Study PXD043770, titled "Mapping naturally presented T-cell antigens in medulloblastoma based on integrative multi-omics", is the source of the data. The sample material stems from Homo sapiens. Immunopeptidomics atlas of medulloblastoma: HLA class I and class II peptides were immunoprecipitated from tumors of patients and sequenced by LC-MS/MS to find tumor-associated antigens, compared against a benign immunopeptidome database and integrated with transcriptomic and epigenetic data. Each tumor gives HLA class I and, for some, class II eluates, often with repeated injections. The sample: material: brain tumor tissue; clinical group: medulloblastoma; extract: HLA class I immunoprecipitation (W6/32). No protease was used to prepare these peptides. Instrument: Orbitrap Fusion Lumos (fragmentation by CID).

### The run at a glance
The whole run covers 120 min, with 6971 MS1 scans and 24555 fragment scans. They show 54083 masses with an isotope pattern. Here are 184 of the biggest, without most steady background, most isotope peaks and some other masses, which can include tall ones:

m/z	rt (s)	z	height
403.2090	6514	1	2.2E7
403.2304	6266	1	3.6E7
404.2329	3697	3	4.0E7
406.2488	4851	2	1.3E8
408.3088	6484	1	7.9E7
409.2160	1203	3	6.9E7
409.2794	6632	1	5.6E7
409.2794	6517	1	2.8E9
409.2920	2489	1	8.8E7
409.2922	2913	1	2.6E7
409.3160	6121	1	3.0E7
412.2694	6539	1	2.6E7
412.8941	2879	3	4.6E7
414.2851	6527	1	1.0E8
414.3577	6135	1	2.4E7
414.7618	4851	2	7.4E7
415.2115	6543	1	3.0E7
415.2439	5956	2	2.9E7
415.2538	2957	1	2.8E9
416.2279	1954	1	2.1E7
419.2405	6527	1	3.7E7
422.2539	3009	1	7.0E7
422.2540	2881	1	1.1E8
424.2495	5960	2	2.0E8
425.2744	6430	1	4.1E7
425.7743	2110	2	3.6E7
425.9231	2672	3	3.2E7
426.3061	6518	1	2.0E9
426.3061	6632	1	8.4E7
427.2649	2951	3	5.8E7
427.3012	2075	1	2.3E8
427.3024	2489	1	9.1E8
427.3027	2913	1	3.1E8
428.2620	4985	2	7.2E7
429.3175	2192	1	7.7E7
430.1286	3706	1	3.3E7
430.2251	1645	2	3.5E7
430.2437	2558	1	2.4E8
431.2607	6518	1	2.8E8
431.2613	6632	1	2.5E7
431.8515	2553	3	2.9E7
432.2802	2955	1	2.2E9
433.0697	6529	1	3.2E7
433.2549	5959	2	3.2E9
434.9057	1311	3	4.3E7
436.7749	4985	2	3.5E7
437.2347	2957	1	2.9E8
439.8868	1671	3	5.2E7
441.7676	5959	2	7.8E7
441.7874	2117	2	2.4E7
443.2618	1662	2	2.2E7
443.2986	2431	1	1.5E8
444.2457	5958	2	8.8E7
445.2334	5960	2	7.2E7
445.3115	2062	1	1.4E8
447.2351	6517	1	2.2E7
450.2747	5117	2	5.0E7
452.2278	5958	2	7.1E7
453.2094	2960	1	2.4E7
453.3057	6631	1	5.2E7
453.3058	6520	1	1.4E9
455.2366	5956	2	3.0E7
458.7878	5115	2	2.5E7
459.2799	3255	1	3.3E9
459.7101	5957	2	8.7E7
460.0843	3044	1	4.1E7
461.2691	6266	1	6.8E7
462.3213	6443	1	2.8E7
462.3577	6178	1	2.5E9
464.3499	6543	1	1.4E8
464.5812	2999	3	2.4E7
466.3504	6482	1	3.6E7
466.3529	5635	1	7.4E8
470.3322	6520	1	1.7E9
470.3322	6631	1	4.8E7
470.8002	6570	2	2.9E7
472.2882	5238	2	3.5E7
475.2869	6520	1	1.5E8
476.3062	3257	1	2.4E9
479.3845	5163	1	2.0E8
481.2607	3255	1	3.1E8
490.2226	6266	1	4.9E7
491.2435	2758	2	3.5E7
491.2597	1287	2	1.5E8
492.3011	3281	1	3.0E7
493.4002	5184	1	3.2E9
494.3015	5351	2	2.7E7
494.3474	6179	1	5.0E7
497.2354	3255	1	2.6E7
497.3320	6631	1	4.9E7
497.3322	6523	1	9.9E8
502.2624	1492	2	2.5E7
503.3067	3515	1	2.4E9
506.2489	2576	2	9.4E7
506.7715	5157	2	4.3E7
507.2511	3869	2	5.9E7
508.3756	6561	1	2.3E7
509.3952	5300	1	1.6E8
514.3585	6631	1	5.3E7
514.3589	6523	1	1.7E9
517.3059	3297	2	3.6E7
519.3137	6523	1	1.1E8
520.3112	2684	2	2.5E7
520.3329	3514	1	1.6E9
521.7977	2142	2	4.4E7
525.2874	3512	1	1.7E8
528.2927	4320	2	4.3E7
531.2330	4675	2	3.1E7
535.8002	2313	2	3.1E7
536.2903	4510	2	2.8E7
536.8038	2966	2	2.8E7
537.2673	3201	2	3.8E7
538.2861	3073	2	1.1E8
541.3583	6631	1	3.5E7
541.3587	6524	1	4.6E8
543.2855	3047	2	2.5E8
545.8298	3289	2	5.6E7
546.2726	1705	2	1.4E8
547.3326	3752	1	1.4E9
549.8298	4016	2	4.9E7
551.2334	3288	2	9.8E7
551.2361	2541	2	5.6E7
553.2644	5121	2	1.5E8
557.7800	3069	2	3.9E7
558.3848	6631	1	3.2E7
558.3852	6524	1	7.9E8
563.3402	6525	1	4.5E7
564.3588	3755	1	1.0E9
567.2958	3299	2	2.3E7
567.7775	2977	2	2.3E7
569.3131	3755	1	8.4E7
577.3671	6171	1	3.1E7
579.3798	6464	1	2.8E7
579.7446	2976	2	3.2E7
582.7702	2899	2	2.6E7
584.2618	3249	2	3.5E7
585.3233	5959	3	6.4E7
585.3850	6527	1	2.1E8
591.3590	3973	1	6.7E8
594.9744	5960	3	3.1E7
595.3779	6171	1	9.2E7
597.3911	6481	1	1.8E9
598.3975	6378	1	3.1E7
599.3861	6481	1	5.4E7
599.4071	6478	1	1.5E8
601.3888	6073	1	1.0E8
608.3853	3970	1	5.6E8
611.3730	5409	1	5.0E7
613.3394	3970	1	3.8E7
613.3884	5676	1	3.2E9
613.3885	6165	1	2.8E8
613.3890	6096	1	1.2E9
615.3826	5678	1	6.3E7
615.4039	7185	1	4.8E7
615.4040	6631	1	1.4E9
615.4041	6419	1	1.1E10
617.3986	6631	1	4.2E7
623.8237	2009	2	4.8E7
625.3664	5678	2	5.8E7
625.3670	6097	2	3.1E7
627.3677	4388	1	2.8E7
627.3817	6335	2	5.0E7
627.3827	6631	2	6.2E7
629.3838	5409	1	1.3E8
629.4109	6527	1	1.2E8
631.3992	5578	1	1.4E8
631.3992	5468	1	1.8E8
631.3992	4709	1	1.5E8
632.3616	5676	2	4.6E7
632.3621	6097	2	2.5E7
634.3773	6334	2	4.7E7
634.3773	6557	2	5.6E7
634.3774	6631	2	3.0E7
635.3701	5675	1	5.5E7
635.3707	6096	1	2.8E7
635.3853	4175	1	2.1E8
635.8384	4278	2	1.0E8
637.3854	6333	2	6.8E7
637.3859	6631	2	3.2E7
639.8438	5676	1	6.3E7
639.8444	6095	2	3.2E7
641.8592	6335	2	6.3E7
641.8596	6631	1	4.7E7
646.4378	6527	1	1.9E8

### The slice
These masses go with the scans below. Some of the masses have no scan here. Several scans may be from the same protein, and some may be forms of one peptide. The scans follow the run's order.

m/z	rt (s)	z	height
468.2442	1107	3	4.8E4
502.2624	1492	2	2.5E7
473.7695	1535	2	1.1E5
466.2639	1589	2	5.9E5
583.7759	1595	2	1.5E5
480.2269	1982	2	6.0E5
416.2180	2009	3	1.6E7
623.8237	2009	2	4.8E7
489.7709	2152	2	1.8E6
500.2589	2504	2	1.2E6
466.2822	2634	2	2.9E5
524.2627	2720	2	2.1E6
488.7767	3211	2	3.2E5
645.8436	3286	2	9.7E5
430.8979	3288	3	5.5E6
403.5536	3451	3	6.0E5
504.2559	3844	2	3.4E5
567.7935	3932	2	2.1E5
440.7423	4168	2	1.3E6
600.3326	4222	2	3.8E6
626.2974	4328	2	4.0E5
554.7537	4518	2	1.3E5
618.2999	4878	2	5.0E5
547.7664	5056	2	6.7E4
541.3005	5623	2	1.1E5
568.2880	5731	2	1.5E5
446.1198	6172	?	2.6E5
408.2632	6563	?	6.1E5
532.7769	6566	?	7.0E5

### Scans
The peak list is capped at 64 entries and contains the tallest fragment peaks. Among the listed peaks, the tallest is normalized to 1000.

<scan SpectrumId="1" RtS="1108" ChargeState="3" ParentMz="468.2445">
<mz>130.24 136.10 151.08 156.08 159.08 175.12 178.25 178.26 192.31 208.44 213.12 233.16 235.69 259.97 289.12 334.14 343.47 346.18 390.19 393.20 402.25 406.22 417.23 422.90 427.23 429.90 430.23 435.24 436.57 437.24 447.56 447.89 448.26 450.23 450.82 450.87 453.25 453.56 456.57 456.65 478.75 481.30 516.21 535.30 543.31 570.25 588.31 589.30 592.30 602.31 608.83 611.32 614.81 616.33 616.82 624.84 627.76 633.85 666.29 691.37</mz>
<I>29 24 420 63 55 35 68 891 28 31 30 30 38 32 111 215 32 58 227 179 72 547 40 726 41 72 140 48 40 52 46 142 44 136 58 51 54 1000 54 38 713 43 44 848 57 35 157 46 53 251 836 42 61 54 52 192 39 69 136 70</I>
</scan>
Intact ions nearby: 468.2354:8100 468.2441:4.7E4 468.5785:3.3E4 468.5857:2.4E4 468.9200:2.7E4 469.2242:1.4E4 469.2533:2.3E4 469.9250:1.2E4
Putative IDs:
* DAFLSSKGRHER	high, 90%
Fragment annotation: {"159.08": "a2", "175.12": "y1", "334.14": "b3", "406.22": "y10+++", "429.90": "y11+++", "435.24": "y7++", "478.75": "y8++", "535.30": "y9++", "608.83": "y10++", "614.81": "b11++"}

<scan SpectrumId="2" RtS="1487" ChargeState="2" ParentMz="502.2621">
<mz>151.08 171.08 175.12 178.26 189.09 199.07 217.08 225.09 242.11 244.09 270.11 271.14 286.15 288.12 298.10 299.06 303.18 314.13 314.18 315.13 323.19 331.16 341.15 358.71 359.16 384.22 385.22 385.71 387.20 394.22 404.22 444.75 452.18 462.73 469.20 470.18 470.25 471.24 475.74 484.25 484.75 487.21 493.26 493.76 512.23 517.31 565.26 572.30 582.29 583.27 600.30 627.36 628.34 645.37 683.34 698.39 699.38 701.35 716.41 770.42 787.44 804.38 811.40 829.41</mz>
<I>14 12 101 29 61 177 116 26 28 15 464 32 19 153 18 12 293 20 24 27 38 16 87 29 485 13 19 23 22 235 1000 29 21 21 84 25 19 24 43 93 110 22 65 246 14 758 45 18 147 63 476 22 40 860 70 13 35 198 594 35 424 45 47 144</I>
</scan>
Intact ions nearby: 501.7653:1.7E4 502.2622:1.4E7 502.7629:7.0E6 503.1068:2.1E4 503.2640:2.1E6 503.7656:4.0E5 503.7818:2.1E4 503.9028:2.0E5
Putative IDs:
* DTAAQITQR	very high, 99%
Fragment annotation: {"175.12": "y1", "189.09": "a2", "199.07": "b2-H2O", "217.08": "b2", "270.11": "b3-H2O", "271.14": "int(AAQ)", "286.15": "y2-NH3", "288.12": "b3", "303.18": "y2", "314.18": "y5-H2O++", "323.19": "y5++", "331.16": "a4", "341.15": "b4-H2O", "358.71": "y6++", "359.16": "b4", "384.22": "int(AAQI)", "385.22": "y7-H2O++", "385.71": "y7-NH3++", "387.20": "y3-NH3", "394.22": "y7++", "404.22": "y3", "444.75": "y8++", "469.20": "b5-H2O", "470.18": "b5-NH3", "487.21": "b5", "493.26": "precursor-H2O++", "517.31": "y4", "572.30": "a6", "582.29": "b6-H2O", "583.27": "b6-NH3", "600.30": "b6", "627.36": "y5-H2O", "628.34": "y5-NH3", "645.37": "y5", "683.34": "b7-H2O", "698.39": "y6-H2O", "699.38": "y6-NH3", "701.35": "b7", "716.41": "y6", "770.42": "y7-NH3", "787.44": "y7", "811.40": "b8-H2O", "829.41": "b8"}

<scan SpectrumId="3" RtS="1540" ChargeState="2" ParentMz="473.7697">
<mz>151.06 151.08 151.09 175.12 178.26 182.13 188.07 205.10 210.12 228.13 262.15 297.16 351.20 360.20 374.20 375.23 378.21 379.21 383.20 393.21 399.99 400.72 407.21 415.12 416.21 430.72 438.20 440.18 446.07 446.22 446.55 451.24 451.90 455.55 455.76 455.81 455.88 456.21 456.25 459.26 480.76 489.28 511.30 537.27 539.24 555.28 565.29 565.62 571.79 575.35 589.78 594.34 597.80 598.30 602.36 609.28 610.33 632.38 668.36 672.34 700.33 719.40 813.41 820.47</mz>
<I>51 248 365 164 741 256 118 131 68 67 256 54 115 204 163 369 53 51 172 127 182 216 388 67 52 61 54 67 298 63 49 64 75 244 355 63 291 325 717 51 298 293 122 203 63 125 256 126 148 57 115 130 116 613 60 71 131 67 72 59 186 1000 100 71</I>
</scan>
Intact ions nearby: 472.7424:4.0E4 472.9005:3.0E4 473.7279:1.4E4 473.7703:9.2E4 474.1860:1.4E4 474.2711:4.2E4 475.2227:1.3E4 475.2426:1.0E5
Putative IDs:
* QVSGTVISR	very high, 99%
Fragment annotation: {"175.12": "y1", "210.12": "b2-H2O", "228.13": "b2", "262.15": "y2", "297.16": "b3-H2O", "351.20": "y7-H2O++", "360.20": "y7++", "375.23": "y3", "456.21": "b5-NH3", "555.28": "b6-NH3", "575.35": "y5", "632.38": "y6", "668.36": "b7-NH3", "719.40": "y7"}

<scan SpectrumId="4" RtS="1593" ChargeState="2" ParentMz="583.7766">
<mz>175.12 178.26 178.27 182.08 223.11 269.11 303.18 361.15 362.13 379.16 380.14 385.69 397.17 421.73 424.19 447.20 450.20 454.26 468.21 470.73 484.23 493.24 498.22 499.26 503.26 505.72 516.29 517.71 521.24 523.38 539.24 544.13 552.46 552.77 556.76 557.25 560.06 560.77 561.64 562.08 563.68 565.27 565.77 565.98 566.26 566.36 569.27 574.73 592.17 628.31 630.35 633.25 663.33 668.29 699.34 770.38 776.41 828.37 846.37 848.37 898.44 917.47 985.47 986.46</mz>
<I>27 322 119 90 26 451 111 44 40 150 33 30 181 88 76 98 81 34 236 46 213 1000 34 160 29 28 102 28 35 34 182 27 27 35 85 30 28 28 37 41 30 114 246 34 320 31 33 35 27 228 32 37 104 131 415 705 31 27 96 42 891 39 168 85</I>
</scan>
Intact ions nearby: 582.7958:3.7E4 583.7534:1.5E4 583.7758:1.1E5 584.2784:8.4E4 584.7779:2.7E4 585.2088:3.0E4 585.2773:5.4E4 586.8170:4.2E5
Putative IDs:
* RENVEAAQSY	very high, 99%
Fragment annotation: {"182.08": "y1", "269.11": "y2", "379.16": "y3-H2O", "380.14": "y3-NH3", "385.69": "b7++", "397.17": "y3", "450.20": "y4-H2O", "468.21": "y4", "484.23": "b9-H2O++", "493.24": "b9++", "499.26": "b4", "521.24": "y5-H2O", "539.24": "y5", "628.31": "b5", "668.29": "y6", "699.34": "b6", "770.38": "b7", "898.44": "b8", "985.47": "b9"}

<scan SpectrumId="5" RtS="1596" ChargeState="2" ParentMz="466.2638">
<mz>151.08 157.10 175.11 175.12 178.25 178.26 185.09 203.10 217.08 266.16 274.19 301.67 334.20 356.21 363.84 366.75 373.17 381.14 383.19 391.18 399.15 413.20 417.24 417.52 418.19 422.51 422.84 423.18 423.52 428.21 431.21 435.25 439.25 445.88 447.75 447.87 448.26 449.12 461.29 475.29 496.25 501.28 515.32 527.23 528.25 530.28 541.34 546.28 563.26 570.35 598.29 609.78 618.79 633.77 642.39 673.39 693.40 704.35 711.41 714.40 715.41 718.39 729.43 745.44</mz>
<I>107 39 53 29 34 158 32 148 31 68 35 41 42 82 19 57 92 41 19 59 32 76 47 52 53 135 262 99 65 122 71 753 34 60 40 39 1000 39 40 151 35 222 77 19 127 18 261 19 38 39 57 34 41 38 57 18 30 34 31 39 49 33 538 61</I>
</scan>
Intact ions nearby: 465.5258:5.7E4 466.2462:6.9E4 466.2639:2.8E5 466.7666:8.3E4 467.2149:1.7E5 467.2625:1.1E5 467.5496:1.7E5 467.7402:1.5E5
Putative IDs:
* TTSTPGIVR	very high, 99%
Fragment annotation: {"175.11": "a2", "175.12": "y1", "185.09": "b2-H2O", "203.10": "b2", "274.19": "y2", "356.21": "y7-H2O++", "373.17": "b4-H2O", "391.18": "b4", "541.34": "y5", "642.39": "y6", "711.41": "y7-H2O", "729.43": "y7"}

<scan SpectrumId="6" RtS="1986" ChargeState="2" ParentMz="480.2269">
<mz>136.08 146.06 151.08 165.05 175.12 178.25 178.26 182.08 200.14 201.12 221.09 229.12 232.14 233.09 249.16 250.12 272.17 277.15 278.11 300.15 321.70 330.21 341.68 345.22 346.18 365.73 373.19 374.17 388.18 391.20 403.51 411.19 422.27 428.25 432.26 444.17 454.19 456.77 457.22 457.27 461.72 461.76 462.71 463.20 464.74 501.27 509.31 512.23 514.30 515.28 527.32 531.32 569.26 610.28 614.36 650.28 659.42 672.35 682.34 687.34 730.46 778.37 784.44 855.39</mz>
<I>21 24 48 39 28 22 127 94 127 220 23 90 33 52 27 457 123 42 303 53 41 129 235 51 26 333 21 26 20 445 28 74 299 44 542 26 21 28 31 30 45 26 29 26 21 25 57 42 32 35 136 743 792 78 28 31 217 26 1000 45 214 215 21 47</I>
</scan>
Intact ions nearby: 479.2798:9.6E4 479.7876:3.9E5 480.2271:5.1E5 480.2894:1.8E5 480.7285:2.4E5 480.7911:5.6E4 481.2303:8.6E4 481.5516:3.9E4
Putative IDs:
* NYIGSDKY	very high, 99%
Fragment annotation: {"136.08": "Y immonium", "182.08": "y1", "249.16": "int(YI-CO)", "250.12": "a2", "277.15": "int(YI)", "278.11": "b2", "373.19": "b3-H2O", "374.17": "b3-NH3", "388.18": "int(GSDK)", "391.20": "b3", "512.23": "y4", "569.26": "y5", "650.28": "b6", "682.34": "y6", "778.37": "b7"}

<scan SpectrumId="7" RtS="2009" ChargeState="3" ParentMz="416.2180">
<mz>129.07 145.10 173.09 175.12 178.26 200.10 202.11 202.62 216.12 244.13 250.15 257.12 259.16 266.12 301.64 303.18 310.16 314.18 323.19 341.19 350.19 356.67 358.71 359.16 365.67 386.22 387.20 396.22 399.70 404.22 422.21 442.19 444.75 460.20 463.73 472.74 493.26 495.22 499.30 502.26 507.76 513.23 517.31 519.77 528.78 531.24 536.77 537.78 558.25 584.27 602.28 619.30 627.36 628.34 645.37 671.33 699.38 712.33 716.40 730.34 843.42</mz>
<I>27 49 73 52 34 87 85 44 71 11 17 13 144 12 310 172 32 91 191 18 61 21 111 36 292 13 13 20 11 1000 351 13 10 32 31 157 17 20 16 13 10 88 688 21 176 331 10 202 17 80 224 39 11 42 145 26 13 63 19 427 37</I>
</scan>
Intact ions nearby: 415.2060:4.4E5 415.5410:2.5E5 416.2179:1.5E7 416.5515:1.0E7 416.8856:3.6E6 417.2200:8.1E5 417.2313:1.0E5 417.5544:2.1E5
Relative to scan 2, the neutral mass is about 243.12 Da heavier. Shared peaks include that scan's y2, y3, y4, y5, y5++, y6, y6++ and y8++. Shifted by that mass: that scan's b2 to 460.20 (b5 here), b3 to 531.24 (b6 here), b4 to 602.28 (b7 here), b5 to 730.34 (b8 here), b6 to 843.42 (b9 here).
Putative IDs:
* TAADTAAQITQR	very high, 99%
Fragment annotation: {"145.10": "a2", "173.09": "b2", "175.12": "y1", "200.10": "int(AQ)", "202.62": "y3++", "244.13": "b3", "250.15": "y4-H2O++", "259.16": "y4++", "303.18": "y2", "314.18": "y5-H2O++", "323.19": "y5++", "350.19": "y6-NH3++", "358.71": "y6++", "359.16": "b4", "386.22": "y3-H2O", "387.20": "y3-NH3", "404.22": "y3", "442.19": "b5-H2O", "444.75": "y8++", "460.20": "b5", "493.26": "y9-H2O++", "499.30": "y4-H2O", "502.26": "y9++", "513.23": "b6-H2O", "517.31": "y4", "528.78": "y10-H2O++", "531.24": "b6", "537.78": "y10++", "584.27": "b7-H2O", "602.28": "b7", "627.36": "y5-H2O", "628.34": "y5-NH3", "645.37": "y5", "699.38": "y6-NH3", "712.33": "b8-H2O", "716.40": "y6", "730.34": "b8", "843.42": "b9"}

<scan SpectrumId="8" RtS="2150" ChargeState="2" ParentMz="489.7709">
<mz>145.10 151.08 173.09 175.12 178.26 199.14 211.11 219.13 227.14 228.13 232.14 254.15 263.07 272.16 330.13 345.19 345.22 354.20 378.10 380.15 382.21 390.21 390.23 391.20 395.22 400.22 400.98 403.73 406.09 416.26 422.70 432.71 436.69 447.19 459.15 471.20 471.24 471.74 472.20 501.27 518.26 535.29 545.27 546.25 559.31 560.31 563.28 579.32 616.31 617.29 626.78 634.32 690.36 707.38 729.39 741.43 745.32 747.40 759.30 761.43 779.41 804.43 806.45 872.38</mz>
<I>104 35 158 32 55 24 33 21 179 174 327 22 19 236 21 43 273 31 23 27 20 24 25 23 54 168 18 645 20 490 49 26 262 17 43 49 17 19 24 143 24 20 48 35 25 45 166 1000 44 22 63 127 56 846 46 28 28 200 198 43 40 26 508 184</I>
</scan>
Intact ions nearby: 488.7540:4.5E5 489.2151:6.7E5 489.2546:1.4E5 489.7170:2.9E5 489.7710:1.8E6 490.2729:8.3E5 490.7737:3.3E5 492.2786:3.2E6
Putative IDs:
* TAVQYAIGR	very high, 99%
Fragment annotation: {"145.10": "a2", "173.09": "b2", "175.12": "y1", "228.13": "int(VQ)", "232.14": "y2", "254.15": "b3-H2O", "272.16": "b3", "345.22": "y3", "354.20": "y6++", "382.21": "b4-H2O", "391.20": "int(VQY)", "395.22": "y7-NH3++", "400.22": "b4", "403.73": "y7++", "416.26": "y4", "535.29": "a5", "545.27": "b5-H2O", "546.25": "b5-NH3", "563.28": "b5", "579.32": "y5", "616.31": "b6-H2O", "617.29": "b6-NH3", "634.32": "b6", "690.36": "y6-NH3", "707.38": "y6", "729.39": "b7-H2O", "747.40": "b7", "804.43": "b8", "806.45": "y7"}

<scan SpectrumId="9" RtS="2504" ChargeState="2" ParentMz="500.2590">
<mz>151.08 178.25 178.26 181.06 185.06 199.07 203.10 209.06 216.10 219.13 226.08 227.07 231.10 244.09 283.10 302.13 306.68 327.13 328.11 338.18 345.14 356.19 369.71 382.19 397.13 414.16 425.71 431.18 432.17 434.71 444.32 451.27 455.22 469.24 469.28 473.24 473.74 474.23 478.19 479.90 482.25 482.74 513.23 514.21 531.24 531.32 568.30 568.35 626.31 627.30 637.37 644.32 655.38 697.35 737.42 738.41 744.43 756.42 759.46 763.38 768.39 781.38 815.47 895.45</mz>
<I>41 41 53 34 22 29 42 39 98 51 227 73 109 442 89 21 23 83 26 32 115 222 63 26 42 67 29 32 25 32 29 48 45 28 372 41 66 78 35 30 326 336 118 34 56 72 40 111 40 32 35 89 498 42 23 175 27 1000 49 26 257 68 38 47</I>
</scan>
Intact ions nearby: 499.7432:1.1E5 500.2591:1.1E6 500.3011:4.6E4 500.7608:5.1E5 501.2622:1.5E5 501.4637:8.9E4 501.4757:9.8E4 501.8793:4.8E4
Putative IDs:
* NETSVIHSL	very high, 99%
Fragment annotation: {"203.10": "int(ET-CO)", "216.10": "a2", "219.13": "y2", "226.08": "b2-H2O", "227.07": "b2-NH3", "231.10": "int(ET)", "244.09": "b2", "327.13": "b3-H2O", "328.11": "b3-NH3", "338.18": "y3-H2O", "345.14": "b3", "356.19": "y3", "369.71": "y7-H2O++", "382.19": "b7-H2O++", "414.16": "b4-H2O", "425.71": "b8-H2O++", "432.17": "b4", "434.71": "b8++", "451.27": "y4-H2O", "469.28": "y4", "513.23": "b5-H2O", "514.21": "b5-NH3", "531.24": "b5", "568.35": "y5", "626.31": "b6-H2O", "627.30": "b6-NH3", "637.37": "y6-H2O", "644.32": "b6", "655.38": "y6", "738.41": "y7-H2O", "756.42": "y7", "763.38": "b7-H2O", "781.38": "b7"}

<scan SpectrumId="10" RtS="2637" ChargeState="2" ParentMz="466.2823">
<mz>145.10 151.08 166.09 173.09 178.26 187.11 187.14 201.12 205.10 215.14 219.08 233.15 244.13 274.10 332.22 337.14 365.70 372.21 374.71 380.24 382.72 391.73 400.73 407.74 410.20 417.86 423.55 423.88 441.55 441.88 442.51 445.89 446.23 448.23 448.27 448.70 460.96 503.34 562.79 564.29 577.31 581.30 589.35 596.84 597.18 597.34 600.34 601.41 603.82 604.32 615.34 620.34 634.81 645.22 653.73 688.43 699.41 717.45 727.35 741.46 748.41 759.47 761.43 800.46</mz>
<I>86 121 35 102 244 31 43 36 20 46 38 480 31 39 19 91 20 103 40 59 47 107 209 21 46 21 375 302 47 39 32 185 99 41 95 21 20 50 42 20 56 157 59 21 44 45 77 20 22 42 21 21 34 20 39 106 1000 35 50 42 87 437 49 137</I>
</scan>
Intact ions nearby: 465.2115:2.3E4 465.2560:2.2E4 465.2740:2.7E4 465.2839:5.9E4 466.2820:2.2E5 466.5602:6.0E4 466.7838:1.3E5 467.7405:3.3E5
Putative IDs:
* TAASRLVTL	very high, 99%
Fragment annotation: {"145.10": "a2", "173.09": "b2", "201.12": "int(VT)", "215.14": "y2-H2O", "233.15": "y2", "244.13": "b3", "332.22": "y3", "380.24": "y7++", "391.73": "b8-H2O++", "400.73": "b8++", "600.34": "b6", "601.41": "y5", "688.43": "y6", "699.41": "b7", "741.46": "y7-H2O", "759.47": "y7", "800.46": "b8"}

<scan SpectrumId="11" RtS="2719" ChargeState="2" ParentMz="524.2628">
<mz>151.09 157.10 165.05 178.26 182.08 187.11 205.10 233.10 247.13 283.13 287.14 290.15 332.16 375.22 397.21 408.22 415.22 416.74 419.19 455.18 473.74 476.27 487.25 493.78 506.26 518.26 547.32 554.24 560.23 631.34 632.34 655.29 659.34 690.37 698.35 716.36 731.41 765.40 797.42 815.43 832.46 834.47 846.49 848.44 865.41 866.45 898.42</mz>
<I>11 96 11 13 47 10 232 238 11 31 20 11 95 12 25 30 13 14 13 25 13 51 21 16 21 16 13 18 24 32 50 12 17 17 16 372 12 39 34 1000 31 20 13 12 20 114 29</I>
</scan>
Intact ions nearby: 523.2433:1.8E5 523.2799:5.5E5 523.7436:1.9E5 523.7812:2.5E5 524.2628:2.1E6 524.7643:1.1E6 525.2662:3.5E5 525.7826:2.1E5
Putative IDs:
* TMVGKTFTY	very high, 99%
Fragment annotation: {"157.10": "int(VG)", "182.08": "y1", "205.10": "a2", "233.10": "b2", "283.13": "y2", "332.16": "b3", "408.22": "y7++", "473.74": "y8++", "659.34": "y5", "698.35": "y6-H2O", "716.36": "y6", "765.40": "b7", "797.42": "y7-H2O", "815.43": "y7", "848.44": "b8-H2O", "866.45": "b8"}

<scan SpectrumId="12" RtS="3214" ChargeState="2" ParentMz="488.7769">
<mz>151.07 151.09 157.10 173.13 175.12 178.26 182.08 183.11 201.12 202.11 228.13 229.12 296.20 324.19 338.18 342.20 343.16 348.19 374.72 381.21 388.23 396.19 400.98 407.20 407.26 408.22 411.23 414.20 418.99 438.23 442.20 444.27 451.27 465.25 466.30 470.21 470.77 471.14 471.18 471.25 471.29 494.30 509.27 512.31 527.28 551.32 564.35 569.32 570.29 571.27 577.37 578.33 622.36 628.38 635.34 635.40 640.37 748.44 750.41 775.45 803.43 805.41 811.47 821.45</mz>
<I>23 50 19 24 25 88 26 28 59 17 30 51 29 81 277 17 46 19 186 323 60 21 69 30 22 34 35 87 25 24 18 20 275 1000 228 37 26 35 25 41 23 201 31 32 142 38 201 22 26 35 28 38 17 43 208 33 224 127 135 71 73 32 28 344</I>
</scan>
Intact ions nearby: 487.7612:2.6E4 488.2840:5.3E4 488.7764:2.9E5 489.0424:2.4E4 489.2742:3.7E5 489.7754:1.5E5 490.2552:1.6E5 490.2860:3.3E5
Putative IDs:
* EVIGIGGFGK	very high, 99%
Fragment annotation: {"201.12": "a2", "229.12": "b2", "324.19": "b3-H2O", "342.20": "b3", "374.72": "y8++", "381.21": "b4-H2O", "408.22": "y4", "465.25": "y5", "494.30": "b5-H2O", "512.31": "b5", "551.32": "b6-H2O", "578.33": "y6", "748.44": "y8"}
Probable co-eluting peptide: GVADALLYR (2+), giving b2 157.10, y1 175.12, b3 228.13, y2 338.18, b4 343.16, b5 414.20, y3 451.27, b6 527.28, y4 564.35, b7 640.37, y6 750.41, b8 803.43, y7 821.45

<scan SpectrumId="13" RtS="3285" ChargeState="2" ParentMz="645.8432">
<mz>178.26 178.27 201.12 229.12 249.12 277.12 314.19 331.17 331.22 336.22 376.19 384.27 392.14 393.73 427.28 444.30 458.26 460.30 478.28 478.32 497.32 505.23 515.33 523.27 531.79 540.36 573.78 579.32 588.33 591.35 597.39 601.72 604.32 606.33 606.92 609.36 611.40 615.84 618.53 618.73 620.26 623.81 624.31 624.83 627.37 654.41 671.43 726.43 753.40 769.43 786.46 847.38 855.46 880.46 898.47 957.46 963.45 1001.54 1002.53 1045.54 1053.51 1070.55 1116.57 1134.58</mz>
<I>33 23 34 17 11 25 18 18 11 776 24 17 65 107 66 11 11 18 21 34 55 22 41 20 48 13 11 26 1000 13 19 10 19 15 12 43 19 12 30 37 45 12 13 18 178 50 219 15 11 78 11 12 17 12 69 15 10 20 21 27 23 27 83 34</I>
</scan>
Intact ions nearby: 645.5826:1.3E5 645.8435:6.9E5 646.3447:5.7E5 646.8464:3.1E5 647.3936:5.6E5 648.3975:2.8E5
Putative IDs:
* DLFEDGGIIRR	very high, 99%
Fragment annotation: {"201.12": "a2", "229.12": "b2", "249.12": "int(FE-CO)", "277.12": "int(FE)", "314.19": "y2-NH3", "331.22": "y2", "336.22": "y6++", "376.19": "b3", "392.14": "int(FED)", "393.73": "y7++", "427.28": "y3-NH3", "444.30": "y3", "458.26": "y8++", "505.23": "b4", "523.27": "y9-NH3++", "531.79": "y9++", "540.36": "y4-NH3", "579.32": "y10-H2O++", "588.33": "y10++", "620.26": "b5", "654.41": "y6-NH3", "671.43": "y6", "769.43": "y7-NH3", "786.46": "y7", "847.38": "b8", "898.47": "y8-NH3", "1045.54": "y9-NH3", "1116.57": "b10"}

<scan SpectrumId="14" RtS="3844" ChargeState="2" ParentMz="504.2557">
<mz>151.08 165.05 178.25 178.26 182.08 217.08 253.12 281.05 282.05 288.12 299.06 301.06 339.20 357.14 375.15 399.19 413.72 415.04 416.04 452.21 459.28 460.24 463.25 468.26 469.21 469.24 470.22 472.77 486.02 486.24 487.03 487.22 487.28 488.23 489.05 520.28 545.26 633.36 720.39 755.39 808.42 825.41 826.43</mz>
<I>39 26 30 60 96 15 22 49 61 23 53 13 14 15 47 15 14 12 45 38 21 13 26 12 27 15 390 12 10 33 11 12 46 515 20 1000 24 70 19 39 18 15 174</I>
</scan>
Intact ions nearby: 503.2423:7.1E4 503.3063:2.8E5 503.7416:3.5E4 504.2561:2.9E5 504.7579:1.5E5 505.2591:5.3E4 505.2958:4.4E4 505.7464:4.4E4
Putative IDs:
* SEASLGPLAY	very high, 99%
Fragment annotation: {"182.08": "y1", "217.08": "b2", "253.12": "y2", "288.12": "b3", "339.20": "int(GPLA)", "357.14": "b4-H2O", "375.15": "b4", "460.24": "a5", "463.25": "y4", "470.22": "b5-H2O", "488.23": "b5", "520.28": "y5", "545.26": "b6", "633.36": "y6", "720.39": "y7", "755.39": "b8", "808.42": "b9-H2O", "826.43": "b9"}

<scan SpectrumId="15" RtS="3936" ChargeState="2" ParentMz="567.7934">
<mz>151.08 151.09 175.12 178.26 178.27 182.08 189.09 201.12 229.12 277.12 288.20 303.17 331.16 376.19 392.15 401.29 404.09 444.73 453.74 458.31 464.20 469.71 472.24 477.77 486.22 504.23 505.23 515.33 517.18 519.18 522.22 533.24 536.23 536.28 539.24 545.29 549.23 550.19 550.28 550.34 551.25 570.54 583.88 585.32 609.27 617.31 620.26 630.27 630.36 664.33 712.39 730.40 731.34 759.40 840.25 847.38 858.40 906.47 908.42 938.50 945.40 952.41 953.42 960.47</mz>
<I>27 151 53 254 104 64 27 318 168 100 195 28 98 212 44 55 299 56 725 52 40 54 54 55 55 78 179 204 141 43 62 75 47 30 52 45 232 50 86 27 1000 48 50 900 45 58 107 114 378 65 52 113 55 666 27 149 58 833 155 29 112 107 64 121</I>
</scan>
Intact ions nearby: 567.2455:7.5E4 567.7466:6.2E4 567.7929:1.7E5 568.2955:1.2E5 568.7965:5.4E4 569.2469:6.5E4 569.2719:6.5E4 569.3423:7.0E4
Compared with scan 13, this peptide measures about 156.10 Da lighter. Shared peaks include that scan's b2, b3, b4, b5 and b8. Shifted by that mass: scan 13's b10 to 960.47 (b9 here), y2 to 175.12 (y1 here), y3 to 288.20 (y2 here), y6 to 515.33 (y5 here), y7 to 630.36 (y6 here).
Putative IDs:
* DLFEDGGIIR	very high, 99%
Fragment annotation: {"175.12": "y1", "201.12": "a2", "229.12": "b2", "277.12": "int(FE)", "288.20": "y2", "376.19": "b3", "392.15": "int(FED)", "401.29": "y3", "444.73": "y8-H2O++", "453.74": "y8++", "458.31": "y4", "505.23": "b4", "515.33": "y5", "620.26": "b5", "630.36": "y6", "759.40": "y7", "847.38": "b8", "906.47": "y8", "960.47": "b9"}

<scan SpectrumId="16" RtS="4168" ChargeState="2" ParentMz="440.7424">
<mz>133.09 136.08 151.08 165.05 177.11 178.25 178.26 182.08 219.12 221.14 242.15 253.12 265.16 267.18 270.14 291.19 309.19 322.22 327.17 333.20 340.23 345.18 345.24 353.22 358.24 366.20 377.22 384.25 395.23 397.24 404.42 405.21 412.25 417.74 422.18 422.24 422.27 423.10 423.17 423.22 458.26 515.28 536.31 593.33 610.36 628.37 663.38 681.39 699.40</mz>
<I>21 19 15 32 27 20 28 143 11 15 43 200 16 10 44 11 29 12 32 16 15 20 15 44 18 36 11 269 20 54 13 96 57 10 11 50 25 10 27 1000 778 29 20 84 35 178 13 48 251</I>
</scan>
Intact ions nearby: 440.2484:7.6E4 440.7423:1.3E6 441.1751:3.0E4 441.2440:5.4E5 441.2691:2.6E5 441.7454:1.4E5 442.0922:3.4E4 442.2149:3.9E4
Putative IDs:
* SSLGLGLAY	very high, 99%
Fragment annotation: {"136.08": "Y immonium", "182.08": "y1", "242.15": "int(GLA)", "253.12": "y2", "270.14": "b3-H2O", "327.17": "b4-H2O", "345.18": "b4", "366.20": "y3", "405.21": "y4-H2O", "423.22": "y4", "458.26": "b5", "515.28": "b6", "536.31": "y5", "593.33": "y6", "610.36": "b7-H2O", "628.37": "b7", "681.39": "b8-H2O", "699.40": "b8"}

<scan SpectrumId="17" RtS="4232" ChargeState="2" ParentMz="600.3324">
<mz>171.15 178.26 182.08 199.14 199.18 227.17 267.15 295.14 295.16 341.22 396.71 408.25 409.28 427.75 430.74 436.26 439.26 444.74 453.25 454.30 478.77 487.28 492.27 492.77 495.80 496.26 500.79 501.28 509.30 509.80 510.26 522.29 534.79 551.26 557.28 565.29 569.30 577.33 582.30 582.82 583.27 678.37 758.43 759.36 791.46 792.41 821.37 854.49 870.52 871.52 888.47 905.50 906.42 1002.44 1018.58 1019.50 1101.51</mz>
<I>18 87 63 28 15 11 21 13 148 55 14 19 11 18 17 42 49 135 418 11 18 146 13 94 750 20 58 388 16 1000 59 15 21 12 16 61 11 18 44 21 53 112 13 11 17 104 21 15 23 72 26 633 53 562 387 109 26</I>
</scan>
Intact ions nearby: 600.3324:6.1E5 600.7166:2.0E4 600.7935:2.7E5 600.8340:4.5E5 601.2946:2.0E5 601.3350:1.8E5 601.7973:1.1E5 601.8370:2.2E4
Putative IDs:
* FFNRINLIY	very high, 99%
Fragment annotation: {"182.08": "y1", "199.18": "int(LI-CO)", "227.17": "int(LI)", "267.15": "a2", "295.14": "b2", "295.16": "y2", "341.22": "int(INL)", "396.71": "b6++", "408.25": "y3", "444.74": "b7-NH3++", "453.25": "b7++", "454.30": "int(INLI)", "500.79": "b8-H2O++", "501.28": "b8-NH3++", "509.80": "b8++", "522.29": "y4", "565.29": "b4", "678.37": "b5", "792.41": "b6", "888.47": "b7-NH3", "905.50": "b7", "1018.58": "b8"}

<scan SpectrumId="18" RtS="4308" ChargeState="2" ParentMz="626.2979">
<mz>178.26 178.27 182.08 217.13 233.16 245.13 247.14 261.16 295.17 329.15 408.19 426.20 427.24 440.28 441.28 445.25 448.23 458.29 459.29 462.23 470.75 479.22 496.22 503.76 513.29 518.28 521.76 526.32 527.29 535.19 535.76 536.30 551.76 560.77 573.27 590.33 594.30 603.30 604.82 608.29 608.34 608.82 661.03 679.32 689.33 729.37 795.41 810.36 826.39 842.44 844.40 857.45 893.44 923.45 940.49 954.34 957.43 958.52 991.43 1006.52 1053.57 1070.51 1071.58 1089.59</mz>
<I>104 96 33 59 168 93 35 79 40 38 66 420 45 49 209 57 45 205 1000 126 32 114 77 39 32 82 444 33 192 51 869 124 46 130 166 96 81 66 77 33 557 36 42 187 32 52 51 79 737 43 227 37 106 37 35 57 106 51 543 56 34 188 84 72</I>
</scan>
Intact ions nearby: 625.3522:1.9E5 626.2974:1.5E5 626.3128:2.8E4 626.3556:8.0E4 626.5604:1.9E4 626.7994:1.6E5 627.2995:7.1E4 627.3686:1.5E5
Putative IDs:
* FIM[+15.9949]DRFPFY	very high, 99%
Fragment annotation: {"182.08": "y1", "217.13": "int(FP-CO)", "233.16": "a2", "245.13": "int(FP)", "261.16": "b2", "329.15": "y2", "408.19": "b3", "426.20": "y3", "462.23": "b7++", "496.22": "y7++", "535.76": "b8++", "573.27": "y4", "594.30": "precursor-CH4SO++", "679.32": "b5", "729.37": "y5", "826.39": "b6", "844.40": "y6", "923.45": "b7", "991.43": "y7", "1006.52": "b8-CH4SO", "1070.51": "b8"}

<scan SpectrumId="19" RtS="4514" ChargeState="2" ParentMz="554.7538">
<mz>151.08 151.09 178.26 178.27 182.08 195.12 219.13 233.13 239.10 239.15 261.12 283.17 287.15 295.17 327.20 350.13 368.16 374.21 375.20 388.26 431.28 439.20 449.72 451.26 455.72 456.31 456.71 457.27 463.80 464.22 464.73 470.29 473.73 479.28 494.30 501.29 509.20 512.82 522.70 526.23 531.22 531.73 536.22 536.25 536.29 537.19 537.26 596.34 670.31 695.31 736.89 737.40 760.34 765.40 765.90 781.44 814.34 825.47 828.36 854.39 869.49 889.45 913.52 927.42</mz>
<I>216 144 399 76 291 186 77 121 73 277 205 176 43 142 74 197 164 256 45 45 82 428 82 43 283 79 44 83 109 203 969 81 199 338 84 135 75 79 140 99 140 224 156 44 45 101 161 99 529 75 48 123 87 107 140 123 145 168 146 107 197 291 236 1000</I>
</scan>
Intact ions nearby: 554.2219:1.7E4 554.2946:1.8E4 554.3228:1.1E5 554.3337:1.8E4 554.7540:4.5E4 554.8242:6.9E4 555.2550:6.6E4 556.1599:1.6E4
Putative IDs:
* GFYADPYLY	very high, 98%
Fragment annotation: {"182.08": "y1", "295.17": "y2", "350.13": "int(YAD)", "368.16": "b3", "374.21": "int(PYL)", "439.20": "b4", "536.22": "b5-H2O", "670.31": "y5", "814.34": "b7", "927.42": "b8"}

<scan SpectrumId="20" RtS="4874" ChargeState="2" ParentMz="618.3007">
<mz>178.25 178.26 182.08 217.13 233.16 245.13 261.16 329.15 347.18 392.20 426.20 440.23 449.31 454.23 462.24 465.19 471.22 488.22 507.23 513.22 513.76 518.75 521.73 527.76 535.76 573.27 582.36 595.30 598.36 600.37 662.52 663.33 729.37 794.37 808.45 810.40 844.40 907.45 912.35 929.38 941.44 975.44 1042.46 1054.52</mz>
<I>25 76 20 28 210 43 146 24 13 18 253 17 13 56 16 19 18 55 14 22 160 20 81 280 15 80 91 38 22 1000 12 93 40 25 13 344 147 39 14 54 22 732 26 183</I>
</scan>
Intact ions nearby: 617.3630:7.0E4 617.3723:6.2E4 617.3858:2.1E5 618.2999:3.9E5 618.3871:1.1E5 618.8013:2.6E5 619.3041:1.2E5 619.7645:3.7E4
Relative to scan 18, this peptide measures about 15.99 Da lighter. The peaks in common include scan 18's b2, y1, y2, y3, y4, y5 and y6. Shifted by that mass, divided by the ion's charge: that scan's b3 to 392.20, b5 to 663.33, b6 to 810.40, b7 to 907.45, b7++ to 454.23.
Putative IDs:
* FIMDRFPFY	very high, 99%
Fragment annotation: {"182.08": "y1", "217.13": "int(FP-CO)", "233.16": "a2", "245.13": "int(FP)", "261.16": "b2", "329.15": "y2", "392.20": "b3", "426.20": "y3", "454.23": "b7++", "488.22": "y7++", "507.23": "b4", "518.75": "b8-H2O++", "527.76": "b8++", "535.76": "y8-H2O++", "573.27": "y4", "663.33": "b5", "729.37": "y5", "810.40": "b6", "844.40": "y6", "907.45": "b7", "975.44": "y7", "1054.52": "b8"}

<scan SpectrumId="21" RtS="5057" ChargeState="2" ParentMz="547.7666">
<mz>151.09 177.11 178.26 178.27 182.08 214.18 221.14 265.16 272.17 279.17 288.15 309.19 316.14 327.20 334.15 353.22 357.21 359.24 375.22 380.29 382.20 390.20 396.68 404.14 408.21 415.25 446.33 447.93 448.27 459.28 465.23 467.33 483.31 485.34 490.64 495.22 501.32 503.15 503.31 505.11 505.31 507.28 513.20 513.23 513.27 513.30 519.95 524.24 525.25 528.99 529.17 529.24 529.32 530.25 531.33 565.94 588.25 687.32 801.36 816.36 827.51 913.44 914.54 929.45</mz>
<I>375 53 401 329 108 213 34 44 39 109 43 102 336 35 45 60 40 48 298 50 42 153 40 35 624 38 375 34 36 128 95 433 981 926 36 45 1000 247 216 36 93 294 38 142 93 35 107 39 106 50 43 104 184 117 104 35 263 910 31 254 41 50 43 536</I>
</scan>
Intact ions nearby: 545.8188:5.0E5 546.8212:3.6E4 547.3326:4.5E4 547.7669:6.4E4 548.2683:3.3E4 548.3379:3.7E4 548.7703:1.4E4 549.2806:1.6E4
Putative IDs:
* TEEDIVELF	very high, 98%
Fragment annotation: {"279.17": "y2", "390.20": "y3-H2O", "408.21": "y3", "507.28": "y4", "588.25": "b5", "687.32": "b6", "816.36": "b7", "929.45": "b8"}

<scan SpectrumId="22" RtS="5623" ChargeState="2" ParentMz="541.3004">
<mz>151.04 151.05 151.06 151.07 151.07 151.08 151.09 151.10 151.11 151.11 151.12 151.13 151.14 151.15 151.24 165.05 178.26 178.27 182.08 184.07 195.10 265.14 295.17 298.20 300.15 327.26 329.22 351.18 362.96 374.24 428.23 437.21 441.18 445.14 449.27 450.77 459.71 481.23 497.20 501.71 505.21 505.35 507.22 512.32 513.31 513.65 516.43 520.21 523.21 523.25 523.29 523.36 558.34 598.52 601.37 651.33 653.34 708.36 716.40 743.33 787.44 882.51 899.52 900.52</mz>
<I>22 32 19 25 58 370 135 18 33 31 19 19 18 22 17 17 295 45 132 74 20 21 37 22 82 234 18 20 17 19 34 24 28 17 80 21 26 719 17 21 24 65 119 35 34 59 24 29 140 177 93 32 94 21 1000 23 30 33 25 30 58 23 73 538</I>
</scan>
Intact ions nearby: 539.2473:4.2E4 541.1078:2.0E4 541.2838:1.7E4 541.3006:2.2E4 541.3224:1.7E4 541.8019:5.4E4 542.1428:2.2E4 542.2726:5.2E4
Putative IDs:
* LFLGGLDALY	very high, 99%
Fragment annotation: {"182.08": "y1", "295.17": "y2", "300.15": "int(LDA)", "374.24": "b3", "481.23": "y4", "601.37": "b6", "651.33": "y6", "708.36": "y7", "716.40": "b7", "787.44": "b8", "882.51": "b9-H2O", "900.52": "b9"}

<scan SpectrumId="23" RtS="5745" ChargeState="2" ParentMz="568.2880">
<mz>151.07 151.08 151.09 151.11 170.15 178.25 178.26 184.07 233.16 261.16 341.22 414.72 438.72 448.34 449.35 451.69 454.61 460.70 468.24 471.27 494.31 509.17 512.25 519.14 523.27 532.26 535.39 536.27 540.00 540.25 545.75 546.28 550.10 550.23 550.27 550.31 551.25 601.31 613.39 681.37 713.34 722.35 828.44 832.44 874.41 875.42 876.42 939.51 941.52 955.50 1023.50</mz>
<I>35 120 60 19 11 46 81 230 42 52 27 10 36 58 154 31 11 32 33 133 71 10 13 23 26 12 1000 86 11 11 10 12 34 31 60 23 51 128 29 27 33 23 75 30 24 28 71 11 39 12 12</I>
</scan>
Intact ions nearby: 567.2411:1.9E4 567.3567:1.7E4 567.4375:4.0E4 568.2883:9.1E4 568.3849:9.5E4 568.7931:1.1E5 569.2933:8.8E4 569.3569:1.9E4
Putative IDs: none found

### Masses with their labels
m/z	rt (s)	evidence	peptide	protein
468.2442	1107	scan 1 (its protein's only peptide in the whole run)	DAFLSSKGRHER	LUZP1 (rests on one peptide)
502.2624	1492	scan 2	DTAAQITQR	HLA-B (or a close relative)
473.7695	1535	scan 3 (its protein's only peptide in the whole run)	QVSGTVISR	DARS2 (rests on one peptide)
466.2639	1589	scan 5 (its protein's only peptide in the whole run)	TTSTPGIVR	INO80C (rests on one peptide)
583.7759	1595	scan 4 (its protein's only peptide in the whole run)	RENVEAAQSY	CRLF3 (rests on one peptide)
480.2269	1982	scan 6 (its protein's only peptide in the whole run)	NYIGSDKY	SAA2 (or a close relative) (rests on one peptide)
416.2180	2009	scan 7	TAADTAAQITQR	HLA-B (or a close relative)
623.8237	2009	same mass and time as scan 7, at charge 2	TAADTAAQITQR	HLA-B (or a close relative)
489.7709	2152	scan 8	TAVQYAIGR	CSTF1
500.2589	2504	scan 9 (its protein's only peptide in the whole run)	NETSVIHSL	PEG3 (rests on one peptide)
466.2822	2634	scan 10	TAASRLVTL	KIAA1217
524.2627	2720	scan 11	TMVGKTFTY	CYP51A1
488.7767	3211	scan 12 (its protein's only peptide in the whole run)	EVIGIGGFGK	MAP3K11 (rests on one peptide)
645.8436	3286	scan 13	DLFEDGGIIRR	FKBP5
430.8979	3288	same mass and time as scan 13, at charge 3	DLFEDGGIIRR	FKBP5
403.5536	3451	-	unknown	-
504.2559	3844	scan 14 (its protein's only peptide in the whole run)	SEASLGPLAY	SMARCC2 (rests on one peptide)
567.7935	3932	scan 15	DLFEDGGIIR	FKBP5
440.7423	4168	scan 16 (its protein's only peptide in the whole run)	SSLGLGLAY	INA (rests on one peptide)
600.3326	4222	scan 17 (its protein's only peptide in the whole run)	FFNRINLIY	MOB3B (or a close relative) (rests on one peptide)
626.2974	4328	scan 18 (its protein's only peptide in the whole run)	FIM[+15.9949]DRFPFY	FOXL1 (or a close relative) (rests on one peptide)
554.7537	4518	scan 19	GFYADPYLY	KIAA1217
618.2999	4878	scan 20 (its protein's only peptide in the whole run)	FIMDRFPFY	FOXL1 (or a close relative) (rests on one peptide)
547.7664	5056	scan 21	TEEDIVELF	POLDIP3
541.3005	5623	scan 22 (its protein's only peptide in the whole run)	LFLGGLDALY	SEMA3G (rests on one peptide)
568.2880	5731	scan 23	unknown	-
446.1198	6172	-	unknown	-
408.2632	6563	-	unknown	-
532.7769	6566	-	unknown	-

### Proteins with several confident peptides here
- Scans 2 and 7: 2 peptides of HLA class I histocompatibility antigen, B alpha chain (HLA-B, P01889). These scans cover residues 158-169 of its 362 residues. Each could also come from a close relative.
- Scans 10 and 19: 2 peptides of Sickle tail protein homolog (KIAA1217, Q5T5P2). These scans cover residues 391-399 and 740-748 of its 1943 residues.
- Scans 13 and 15: 2 peptides of Peptidyl-prolyl cis-trans isomerase FKBP5 (FKBP5, Q13451). These scans cover residues 141-151 of its 457 residues.